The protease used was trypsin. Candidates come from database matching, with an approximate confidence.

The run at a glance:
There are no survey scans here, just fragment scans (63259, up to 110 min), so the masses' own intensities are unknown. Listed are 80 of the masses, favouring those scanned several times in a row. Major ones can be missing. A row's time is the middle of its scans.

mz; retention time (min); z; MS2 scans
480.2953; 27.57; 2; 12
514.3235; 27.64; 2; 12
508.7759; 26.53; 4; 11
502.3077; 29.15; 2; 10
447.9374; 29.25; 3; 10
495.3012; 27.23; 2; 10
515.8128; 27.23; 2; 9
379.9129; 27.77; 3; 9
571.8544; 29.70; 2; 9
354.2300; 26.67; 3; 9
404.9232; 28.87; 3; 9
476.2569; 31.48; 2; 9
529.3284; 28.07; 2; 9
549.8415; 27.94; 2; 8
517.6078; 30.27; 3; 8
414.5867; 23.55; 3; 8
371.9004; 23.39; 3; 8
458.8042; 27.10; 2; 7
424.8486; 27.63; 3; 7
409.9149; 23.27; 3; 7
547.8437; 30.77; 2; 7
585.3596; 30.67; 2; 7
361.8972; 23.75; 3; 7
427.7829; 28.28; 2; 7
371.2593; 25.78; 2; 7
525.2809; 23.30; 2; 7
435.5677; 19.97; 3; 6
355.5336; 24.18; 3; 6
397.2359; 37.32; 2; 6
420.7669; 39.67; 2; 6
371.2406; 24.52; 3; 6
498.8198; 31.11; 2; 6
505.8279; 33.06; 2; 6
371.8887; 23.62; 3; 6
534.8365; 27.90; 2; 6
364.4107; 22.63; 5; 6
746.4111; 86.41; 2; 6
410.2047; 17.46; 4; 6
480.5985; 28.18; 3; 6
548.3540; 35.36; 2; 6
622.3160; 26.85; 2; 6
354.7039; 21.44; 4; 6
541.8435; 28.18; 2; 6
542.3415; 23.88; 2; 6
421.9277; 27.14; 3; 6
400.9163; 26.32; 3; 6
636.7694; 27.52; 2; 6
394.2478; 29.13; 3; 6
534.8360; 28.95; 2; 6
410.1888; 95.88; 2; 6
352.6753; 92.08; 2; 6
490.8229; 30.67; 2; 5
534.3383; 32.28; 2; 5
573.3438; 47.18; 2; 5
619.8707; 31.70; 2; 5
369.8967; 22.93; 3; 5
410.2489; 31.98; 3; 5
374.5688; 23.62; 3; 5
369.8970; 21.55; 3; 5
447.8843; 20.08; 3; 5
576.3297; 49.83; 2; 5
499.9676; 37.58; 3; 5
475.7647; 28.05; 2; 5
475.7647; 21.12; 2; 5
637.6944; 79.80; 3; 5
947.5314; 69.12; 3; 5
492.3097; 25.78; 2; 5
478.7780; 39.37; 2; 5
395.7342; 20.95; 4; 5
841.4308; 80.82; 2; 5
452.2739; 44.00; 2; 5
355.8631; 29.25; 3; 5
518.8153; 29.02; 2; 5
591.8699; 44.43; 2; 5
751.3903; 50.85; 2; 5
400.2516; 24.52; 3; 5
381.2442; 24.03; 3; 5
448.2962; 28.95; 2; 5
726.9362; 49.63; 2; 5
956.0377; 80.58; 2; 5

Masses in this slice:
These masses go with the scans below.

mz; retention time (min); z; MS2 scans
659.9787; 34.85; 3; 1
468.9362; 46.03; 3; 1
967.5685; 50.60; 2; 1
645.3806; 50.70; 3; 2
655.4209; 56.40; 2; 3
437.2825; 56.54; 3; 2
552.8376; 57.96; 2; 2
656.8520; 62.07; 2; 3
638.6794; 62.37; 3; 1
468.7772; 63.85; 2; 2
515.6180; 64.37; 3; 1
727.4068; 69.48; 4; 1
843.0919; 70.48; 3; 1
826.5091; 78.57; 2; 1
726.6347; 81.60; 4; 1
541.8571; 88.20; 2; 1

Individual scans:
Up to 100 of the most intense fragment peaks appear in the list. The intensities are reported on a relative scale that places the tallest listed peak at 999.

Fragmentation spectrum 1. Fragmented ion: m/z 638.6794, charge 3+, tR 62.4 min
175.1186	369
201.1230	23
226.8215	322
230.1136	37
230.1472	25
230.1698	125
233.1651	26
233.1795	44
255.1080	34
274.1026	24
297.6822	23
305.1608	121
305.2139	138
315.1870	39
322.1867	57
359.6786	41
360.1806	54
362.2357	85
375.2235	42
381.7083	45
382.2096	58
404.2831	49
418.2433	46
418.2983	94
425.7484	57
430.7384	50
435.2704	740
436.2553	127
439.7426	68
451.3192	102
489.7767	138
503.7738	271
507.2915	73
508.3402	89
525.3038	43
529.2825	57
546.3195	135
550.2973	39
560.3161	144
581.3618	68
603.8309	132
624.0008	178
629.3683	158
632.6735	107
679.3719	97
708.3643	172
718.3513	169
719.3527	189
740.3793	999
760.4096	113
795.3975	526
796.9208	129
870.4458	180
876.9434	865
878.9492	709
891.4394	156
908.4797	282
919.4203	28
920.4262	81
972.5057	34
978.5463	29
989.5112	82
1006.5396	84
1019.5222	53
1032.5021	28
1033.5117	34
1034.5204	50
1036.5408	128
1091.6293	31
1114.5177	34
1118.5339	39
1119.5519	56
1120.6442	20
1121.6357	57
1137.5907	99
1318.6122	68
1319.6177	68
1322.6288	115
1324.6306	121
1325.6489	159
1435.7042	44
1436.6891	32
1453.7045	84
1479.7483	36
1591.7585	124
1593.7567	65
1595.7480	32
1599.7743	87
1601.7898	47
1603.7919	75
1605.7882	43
Peak identities:
mz,ion
175.1186,y1
322.1867,y2
435.2704,y3
550.2973,y4
708.3643,y6
795.3975,y7
908.4797,y8
1036.5408,y9
1137.5907,y10
1325.6489,y12
1453.7045,y13
439.7426,b5++
1006.5396,b6
503.7738,b6++
560.3161,b7++
603.8309,b8++
1479.7483,b11
740.3793,b11++
796.9208,b12++
305.1608,y2-NH3
418.2433,y3-NH3
1019.5222,y9-NH3
1435.7042,y13-H2O
1436.6891,y13-NH3
718.3513,y13-H2O++
629.3683,b3-NH3
315.1870,b3-NH3++
760.4096,b4-NH3
430.7384,b5-H2O++
989.5112,b6-NH3
978.5463,a6
632.6735,precursor-H2O+++
201.1230,int(IS)
230.1136,int(TQ)
274.1026,int(TGD)
305.2139,cleaved tag
Top candidate: [TMTpro]-RQGMTQISTGDLFR [almost certain]

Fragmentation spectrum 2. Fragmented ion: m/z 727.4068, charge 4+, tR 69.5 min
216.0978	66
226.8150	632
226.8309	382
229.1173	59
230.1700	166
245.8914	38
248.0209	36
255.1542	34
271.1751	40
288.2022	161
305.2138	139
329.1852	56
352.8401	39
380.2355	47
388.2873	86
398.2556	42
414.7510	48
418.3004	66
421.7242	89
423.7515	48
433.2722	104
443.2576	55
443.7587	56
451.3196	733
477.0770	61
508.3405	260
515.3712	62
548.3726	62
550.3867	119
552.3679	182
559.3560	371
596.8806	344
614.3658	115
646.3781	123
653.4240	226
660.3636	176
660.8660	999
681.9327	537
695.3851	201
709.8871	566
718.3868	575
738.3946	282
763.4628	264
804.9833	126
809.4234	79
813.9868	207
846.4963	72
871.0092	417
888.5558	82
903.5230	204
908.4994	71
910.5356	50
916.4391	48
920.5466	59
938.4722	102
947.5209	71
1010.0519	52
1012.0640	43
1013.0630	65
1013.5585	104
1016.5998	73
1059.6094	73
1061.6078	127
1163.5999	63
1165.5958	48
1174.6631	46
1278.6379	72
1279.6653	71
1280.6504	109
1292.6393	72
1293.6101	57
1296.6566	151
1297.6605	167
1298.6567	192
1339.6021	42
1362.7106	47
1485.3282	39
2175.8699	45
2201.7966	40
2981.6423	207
Peak identities:
mz,ion
451.3196,y1
508.3405,y2
738.3946,y4
809.4234,y5
938.4722,y6
596.8806,b5++
653.4240,b6++
681.9327,b7++
763.4628,b8++
813.9868,b9++
871.0092,b10++
920.5466,b11++
804.9833,b9-H2O++
305.2138,cleaved tag
Top candidate: [TMTpro]-K[TMTpro]VLNELGYTNVEEADDGK[TMTpro] [almost certain]

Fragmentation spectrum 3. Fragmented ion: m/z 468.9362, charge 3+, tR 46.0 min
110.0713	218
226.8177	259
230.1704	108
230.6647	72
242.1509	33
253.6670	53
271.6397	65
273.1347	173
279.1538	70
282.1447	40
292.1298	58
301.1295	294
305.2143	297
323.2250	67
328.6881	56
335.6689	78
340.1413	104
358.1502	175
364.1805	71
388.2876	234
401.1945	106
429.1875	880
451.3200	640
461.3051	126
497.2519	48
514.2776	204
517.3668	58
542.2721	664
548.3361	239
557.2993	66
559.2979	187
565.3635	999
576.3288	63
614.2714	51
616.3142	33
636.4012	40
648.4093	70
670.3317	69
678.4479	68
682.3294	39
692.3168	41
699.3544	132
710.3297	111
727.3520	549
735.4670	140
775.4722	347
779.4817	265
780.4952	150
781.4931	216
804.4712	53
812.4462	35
Peak identities:
mz,ion
451.3200,y1
565.3635,y2
678.4479,y3
735.4670,y4
301.1295,b2
358.1502,b3
429.1875,b4
542.2721,b5
271.6397,b5++
670.3317,b6
335.6689,b6++
727.3520,b7
364.1805,b7++
548.3361,y2-NH3
340.1413,b3-H2O
710.3297,b7-NH3
273.1347,a2
401.1945,a4
514.2776,a5
699.3544,a7
242.1509,int(LQ)
292.1298,int(YGA)
110.0713,H immonium
305.2143,cleaved tag
Top candidate: HYGALQGLNK[TMTpro] [almost certain]

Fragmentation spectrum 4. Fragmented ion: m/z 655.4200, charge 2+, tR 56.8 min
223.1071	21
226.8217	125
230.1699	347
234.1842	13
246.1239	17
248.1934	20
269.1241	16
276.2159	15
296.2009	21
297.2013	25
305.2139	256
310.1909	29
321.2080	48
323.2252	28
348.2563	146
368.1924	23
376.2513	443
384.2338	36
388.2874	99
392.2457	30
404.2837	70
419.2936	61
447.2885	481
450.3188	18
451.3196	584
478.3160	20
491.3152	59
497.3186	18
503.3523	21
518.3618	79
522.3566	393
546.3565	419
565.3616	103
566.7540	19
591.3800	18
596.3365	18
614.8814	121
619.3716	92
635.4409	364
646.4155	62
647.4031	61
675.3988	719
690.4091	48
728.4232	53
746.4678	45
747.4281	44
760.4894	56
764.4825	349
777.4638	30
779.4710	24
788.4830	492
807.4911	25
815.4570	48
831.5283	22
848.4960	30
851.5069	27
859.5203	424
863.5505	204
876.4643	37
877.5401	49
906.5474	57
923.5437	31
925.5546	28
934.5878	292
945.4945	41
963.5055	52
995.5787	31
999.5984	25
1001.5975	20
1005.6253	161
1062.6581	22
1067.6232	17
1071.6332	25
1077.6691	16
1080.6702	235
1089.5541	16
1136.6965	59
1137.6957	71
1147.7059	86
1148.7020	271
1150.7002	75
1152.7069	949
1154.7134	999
Peak identities:
mz,ion
451.3196,y1
522.3566,y2
635.4409,y3
764.4825,y4
863.5505,y5
934.5878,y6
376.2513,b1
447.2885,b2
546.3565,b3
675.3988,b4
788.4830,b5
859.5203,b6
746.4678,y4-H2O
348.2563,a1
419.2936,a2
518.3618,a3
647.4031,a4
760.4894,a5
831.5283,a6
646.4155,precursor-H2O++
305.2139,cleaved tag
Top candidate: [TMTpro]-AAVELAK[TMTpro] [almost certain]

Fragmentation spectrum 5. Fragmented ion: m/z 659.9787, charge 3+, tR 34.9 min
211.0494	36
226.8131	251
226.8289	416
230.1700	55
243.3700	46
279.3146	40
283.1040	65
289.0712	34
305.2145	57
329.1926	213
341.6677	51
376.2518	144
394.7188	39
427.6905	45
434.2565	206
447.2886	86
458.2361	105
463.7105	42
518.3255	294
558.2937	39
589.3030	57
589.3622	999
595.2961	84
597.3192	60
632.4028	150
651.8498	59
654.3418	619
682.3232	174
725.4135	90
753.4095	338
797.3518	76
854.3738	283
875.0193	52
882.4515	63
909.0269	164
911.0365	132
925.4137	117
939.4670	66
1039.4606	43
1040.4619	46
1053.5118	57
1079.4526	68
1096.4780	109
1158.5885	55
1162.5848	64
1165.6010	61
Peak identities:
mz,ion
329.1926,y3
458.2361,y4
595.2961,y5
682.3232,y6
341.6677,y6++
797.3518,y7
854.3738,y8
427.6905,y8++
925.4137,y9
1039.4606,y10
1096.4780,y11
434.2565,b1
597.3192,b2
654.3418,b3
753.4095,b4
882.4515,b5
939.4670,b6
1053.5118,b7
1079.4526,y11-NH3
725.4135,a4
305.2145,cleaved tag
1040.4619,y10 iso1
Top candidate: [TMTpro]-EYGVEGNAGDSHEGPR [almost certain]

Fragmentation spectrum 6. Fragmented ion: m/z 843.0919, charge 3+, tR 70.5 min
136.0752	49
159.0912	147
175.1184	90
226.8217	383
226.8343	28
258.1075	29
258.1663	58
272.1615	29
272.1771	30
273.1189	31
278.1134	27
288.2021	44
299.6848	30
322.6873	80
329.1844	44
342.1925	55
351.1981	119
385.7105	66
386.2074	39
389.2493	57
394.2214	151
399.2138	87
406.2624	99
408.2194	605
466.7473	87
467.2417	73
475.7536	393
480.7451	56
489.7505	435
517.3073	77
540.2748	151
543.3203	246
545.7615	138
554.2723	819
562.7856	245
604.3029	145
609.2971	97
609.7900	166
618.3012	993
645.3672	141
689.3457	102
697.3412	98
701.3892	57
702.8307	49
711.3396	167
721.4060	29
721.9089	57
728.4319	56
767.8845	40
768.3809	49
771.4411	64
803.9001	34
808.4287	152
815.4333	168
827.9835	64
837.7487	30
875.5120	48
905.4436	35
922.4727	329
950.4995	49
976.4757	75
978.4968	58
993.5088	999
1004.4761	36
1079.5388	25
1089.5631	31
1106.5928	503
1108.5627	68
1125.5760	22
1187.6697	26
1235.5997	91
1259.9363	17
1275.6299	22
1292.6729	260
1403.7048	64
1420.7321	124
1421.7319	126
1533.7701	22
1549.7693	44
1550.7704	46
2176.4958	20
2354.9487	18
Peak identities:
mz,ion
175.1184,y1
288.2021,y2
389.2493,y3
517.3073,y4
645.3672,y5
808.4287,y6
922.4727,y7
993.5088,y8
1106.5928,y9
1292.6729,y10
1420.7321,y11
1549.7693,y12
406.2624,b1
543.3203,b2
272.1615,b2++
322.6873,b3++
701.3892,b4
351.1981,b4++
815.4333,b5
408.2194,b5++
978.4968,b6
489.7505,b6++
554.2723,b7++
1235.5997,b8
618.3012,b8++
711.3396,b9++
767.8845,b10++
905.4436,y7-NH3
976.4757,y8-NH3
1089.5631,y9-NH3
1403.7048,y11-NH3
342.1925,b4-H2O++
399.2138,b5-H2O++
480.7451,b6-H2O++
545.7615,b7-NH3++
609.2971,b8-H2O++
609.7900,b8-NH3++
702.8307,b9-NH3++
950.4995,a6
258.1075,int(EQ)
273.1189,int(TGN)
278.1134,int(NY)
136.0752,Y immonium
159.0912,W immonium
768.3809,b10++ iso1
1421.7319,y11 iso1
1550.7704,y12 iso1
Top candidate: [TMTpro]-THTGNYEQWIANYQQTLR [almost certain]

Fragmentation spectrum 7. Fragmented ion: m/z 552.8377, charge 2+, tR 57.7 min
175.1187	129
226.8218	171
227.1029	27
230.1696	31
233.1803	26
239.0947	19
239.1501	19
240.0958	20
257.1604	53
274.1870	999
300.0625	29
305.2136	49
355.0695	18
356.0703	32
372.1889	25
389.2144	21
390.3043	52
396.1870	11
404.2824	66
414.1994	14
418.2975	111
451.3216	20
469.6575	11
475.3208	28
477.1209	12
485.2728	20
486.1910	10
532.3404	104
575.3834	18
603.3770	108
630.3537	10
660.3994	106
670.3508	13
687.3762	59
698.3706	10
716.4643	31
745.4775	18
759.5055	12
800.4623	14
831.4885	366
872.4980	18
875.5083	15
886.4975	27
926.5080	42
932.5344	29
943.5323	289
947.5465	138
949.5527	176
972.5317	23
Peak identities:
mz,ion
175.1187,y1
274.1870,y2
389.2144,y3
630.3537,y6
687.3762,y7
418.2975,b1
475.3208,b2
532.3404,b3
603.3770,b4
716.4643,b5
831.4885,b6
257.1604,y2-NH3
372.1889,y3-NH3
485.2728,y4-NH3
670.3508,y7-NH3
390.3043,a1
575.3834,a4
305.2136,cleaved tag
Top candidate: [TMTpro]-IGGALDVR [almost certain]

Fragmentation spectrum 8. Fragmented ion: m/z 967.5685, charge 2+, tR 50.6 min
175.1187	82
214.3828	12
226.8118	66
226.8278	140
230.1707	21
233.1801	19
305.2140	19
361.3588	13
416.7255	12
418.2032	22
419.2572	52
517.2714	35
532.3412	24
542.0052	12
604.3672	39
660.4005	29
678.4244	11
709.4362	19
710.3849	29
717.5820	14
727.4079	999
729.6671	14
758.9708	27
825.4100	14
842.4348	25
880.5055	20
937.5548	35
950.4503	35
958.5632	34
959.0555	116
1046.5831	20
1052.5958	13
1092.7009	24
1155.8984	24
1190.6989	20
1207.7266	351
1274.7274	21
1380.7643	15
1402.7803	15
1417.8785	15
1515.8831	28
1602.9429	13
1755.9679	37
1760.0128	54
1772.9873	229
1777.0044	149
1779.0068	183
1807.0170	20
Peak identities:
mz,ion
175.1187,y1
418.2032,y3
517.2714,y4
727.4079,y6
842.4348,y7
1274.7274,y8
1515.8831,y10
419.2572,b1
532.3412,b2
660.4005,b3
1092.7009,b4
1207.7266,b5
604.3672,b5++
709.4362,b7++
758.9708,b8++
1760.0128,b10
880.5055,b10++
710.3849,y6-NH3
825.4100,y7-NH3
1190.6989,b5-NH3
958.5632,precursor-H2O++
959.0555,precursor-NH3++
305.2140,cleaved tag
Top candidate: [TMTpro]-NLQK[TMTpro]DPIVQDR [almost certain]

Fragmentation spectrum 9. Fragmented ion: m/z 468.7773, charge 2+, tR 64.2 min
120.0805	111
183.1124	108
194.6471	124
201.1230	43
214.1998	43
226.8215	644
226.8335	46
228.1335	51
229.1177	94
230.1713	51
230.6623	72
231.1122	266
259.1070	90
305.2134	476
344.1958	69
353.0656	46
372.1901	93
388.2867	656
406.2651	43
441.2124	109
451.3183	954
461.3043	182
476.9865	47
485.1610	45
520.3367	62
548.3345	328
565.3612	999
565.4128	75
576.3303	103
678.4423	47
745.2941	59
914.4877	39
Peak identities: none
Top candidate: no confident match

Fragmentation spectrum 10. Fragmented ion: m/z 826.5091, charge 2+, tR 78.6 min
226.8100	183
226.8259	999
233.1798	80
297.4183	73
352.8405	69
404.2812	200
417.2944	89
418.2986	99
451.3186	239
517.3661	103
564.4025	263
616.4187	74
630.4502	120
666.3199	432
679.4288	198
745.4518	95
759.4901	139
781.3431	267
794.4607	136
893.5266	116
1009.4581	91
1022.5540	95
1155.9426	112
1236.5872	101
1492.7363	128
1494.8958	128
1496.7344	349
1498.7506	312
Peak identities:
mz,ion
451.3186,y1
564.4025,y2
679.4288,y3
794.4607,y4
893.5266,y5
404.2812,b1
517.3661,b2
630.4502,b3
759.4901,b4
Top candidate: [TMTpro]-VILEVN[Deamidated]DLK[TMTpro] [almost certain]

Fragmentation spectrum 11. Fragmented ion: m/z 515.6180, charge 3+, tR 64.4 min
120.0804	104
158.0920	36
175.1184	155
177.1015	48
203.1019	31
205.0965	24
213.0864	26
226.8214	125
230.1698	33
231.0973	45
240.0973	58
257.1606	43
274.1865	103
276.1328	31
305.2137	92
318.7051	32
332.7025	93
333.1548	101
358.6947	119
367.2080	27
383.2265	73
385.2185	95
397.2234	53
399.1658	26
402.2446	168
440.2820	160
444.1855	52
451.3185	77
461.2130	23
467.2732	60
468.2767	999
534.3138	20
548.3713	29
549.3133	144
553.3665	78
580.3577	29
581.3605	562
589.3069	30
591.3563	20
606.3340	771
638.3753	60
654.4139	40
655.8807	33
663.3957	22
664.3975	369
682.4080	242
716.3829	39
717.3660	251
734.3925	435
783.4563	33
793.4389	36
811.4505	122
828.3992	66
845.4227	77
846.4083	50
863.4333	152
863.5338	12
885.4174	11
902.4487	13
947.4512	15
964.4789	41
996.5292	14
Peak identities:
mz,ion
175.1184,y1
274.1865,y2
402.2446,y3
549.3133,y4
606.3340,y5
734.3925,y6
863.4333,y7
964.4789,y8
468.2767,b1
581.3605,b2
682.4080,b3
811.4505,b4
996.5292,b6
158.0920,y1-NH3
257.1606,y2-NH3
385.2185,y3-NH3
589.3069,y5-NH3
717.3660,y6-NH3
845.4227,y7-H2O
846.4083,y7-NH3
947.4512,y8-NH3
664.3975,b3-H2O
793.4389,b4-H2O
440.2820,a1
553.3665,a2
654.4139,a3
783.4563,a4
177.1015,int(GF-CO)
203.1019,int(TE-CO)
205.0965,int(GF)
213.0864,int(TE-H2O)
231.0973,int(TE)
276.1328,int(FQ)
333.1548,int(QGF)
461.2130,int(QGFQ)
120.0804,F immonium
305.2137,cleaved tag
Top candidate: [TMTpro]-YLTEQGFQVR [almost certain]

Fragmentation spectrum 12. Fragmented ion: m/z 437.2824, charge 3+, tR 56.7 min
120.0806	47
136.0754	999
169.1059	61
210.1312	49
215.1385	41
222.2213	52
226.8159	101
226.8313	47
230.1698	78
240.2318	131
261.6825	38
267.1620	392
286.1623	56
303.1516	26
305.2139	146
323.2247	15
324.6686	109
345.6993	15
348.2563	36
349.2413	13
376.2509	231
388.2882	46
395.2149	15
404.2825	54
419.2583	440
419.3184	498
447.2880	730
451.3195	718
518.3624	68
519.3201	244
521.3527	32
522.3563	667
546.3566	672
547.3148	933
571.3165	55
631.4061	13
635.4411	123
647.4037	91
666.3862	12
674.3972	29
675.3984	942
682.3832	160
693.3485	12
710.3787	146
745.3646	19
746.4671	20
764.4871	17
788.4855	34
The same neutral mass as scan 4, at another charge and at about the same time. The peaks in common include scan 4's b2, b3, b4, b5, y1, y2, y3 and y4.
Peak identities:
mz,ion
451.3195,y1
522.3563,y2
261.6825,y2++
635.4411,y3
764.4871,y4
376.2509,b1
447.2880,b2
546.3566,b3
675.3984,b4
788.4855,b5
746.4671,y4-H2O
348.2563,a1
518.3624,a3
647.4037,a4
305.2139,cleaved tag
Top candidate: [TMTpro]-AAVELAK[TMTpro] [almost certain]

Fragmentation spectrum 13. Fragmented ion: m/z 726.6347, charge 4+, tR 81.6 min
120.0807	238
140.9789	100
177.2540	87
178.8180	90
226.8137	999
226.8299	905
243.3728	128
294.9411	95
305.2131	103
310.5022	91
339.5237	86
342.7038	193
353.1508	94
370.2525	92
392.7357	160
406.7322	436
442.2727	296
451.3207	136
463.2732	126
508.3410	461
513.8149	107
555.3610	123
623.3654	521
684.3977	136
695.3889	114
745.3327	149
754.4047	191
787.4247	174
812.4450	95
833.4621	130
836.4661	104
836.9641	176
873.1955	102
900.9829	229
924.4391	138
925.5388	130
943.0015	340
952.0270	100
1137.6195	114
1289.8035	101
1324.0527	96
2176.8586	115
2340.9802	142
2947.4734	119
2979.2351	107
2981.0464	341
Peak identities:
mz,ion
451.3207,y1
508.3410,y2
623.3654,y3
754.4047,y4
442.2727,b1
555.3610,b2
684.3977,b3
342.7038,b3++
812.4450,b4
406.7322,b4++
925.5388,b5
463.2732,b5++
1137.6195,b7
836.4661,b12++
900.9829,b13++
943.0015,b14-NH3++
120.0807,F immonium
305.2131,cleaved tag
836.9641,b12++ iso1
Top candidate: [TMTpro]-HLEQLPDLAHNVETFTMDGK[TMTpro] [almost certain]

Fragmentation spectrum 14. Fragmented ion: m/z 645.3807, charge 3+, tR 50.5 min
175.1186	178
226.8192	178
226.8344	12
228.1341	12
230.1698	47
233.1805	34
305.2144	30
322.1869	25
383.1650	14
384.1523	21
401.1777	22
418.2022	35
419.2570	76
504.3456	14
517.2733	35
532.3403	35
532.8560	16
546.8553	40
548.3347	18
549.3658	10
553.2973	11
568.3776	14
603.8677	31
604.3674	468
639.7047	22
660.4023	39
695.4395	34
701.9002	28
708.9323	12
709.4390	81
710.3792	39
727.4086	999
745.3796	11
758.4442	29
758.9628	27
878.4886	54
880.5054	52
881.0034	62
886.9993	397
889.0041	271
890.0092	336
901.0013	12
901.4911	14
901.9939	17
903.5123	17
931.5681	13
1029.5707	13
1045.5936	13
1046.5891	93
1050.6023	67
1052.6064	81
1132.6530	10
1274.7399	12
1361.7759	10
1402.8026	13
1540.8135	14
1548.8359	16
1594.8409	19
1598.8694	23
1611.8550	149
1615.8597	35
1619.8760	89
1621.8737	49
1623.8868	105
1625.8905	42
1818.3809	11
Same neutral mass as scan 8, at another charge and at about the same time. The peaks in common include scan 8's b7++, b8++, b10++, y1, y3, y4, y6 and y8.
Peak identities:
mz,ion
175.1186,y1
418.2022,y3
517.2733,y4
727.4086,y6
1274.7399,y8
1402.8026,y9
701.9002,y9++
758.4442,y10++
419.2570,b1
532.3403,b2
660.4023,b3
546.8553,b4++
604.3674,b5++
709.4390,b7++
758.9628,b8++
880.5054,b10++
401.1777,y3-NH3
710.3792,y6-NH3
504.3456,a2
639.7047,precursor-NH3+++
228.1341,int(VQ)
548.3347,int(K[TMTpro]D)
553.2973,int(PIVQD)
305.2144,cleaved tag
881.0034,b10++ iso1
Top candidate: [TMTpro]-NLQK[TMTpro]DPIVQDR [almost certain]

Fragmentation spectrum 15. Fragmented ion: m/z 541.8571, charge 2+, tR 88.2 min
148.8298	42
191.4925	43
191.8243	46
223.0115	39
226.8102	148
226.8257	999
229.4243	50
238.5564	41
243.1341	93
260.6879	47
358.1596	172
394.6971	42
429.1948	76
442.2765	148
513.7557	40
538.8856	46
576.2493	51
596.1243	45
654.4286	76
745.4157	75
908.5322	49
Peak identities: none
Top candidate: not identified

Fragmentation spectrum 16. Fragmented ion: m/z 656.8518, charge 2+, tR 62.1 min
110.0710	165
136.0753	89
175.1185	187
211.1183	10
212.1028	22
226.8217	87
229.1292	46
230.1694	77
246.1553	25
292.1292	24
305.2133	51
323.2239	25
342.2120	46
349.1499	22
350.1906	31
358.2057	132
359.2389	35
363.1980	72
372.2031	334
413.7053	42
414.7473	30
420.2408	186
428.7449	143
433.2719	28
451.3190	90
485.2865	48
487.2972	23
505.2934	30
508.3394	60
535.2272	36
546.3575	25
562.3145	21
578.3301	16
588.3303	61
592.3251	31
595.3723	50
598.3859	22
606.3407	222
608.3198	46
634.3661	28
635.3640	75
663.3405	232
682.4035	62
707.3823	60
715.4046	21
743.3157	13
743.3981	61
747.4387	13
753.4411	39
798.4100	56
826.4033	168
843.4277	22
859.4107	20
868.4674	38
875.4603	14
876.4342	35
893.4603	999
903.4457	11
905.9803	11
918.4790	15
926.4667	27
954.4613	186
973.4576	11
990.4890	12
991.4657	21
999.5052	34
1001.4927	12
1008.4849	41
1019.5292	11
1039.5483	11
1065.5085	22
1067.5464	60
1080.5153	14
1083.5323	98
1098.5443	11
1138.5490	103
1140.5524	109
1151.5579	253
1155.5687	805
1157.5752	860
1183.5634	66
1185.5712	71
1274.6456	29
Peak identities:
mz,ion
175.1185,y1
246.1553,y2
359.2389,y3
487.2972,y4
707.3823,y6
893.4603,y7
420.2408,b1
663.3405,b3
826.4033,b4
954.4613,b5
1067.5464,b6
229.1292,y2-NH3
342.2120,y3-NH3
876.4342,y7-NH3
578.3301,a2
798.4100,a4
926.4667,a5
1039.5483,a6
349.1499,int(GYQ)
535.2272,int(WGYQ)
136.0753,Y immonium
305.2133,cleaved tag
Top candidate: [TMTpro]-DWGYQLAR [almost certain]

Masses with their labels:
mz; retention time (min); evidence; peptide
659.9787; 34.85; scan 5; [TMTpro]-EYGVEGNAGDSHEGPR
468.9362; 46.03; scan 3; HYGALQGLNK[TMTpro]
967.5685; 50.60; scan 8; [TMTpro]-NLQK[TMTpro]DPIVQDR
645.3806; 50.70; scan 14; [TMTpro]-NLQK[TMTpro]DPIVQDR
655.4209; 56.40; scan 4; [TMTpro]-AAVELAK[TMTpro]
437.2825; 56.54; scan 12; [TMTpro]-AAVELAK[TMTpro]
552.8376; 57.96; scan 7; [TMTpro]-IGGALDVR
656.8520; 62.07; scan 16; [TMTpro]-DWGYQLAR
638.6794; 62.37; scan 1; [TMTpro]-RQGMTQISTGDLFR
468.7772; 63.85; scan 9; unlabelled
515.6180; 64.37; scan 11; [TMTpro]-YLTEQGFQVR
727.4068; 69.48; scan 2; [TMTpro]-K[TMTpro]VLNELGYTNVEEADDGK[TMTpro]
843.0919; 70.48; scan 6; [TMTpro]-THTGNYEQWIANYQQTLR
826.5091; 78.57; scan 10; [TMTpro]-VILEVN[Deamidated]DLK[TMTpro]
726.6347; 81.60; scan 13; [TMTpro]-HLEQLPDLAHNVETFTMDGK[TMTpro]
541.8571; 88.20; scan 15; unlabelled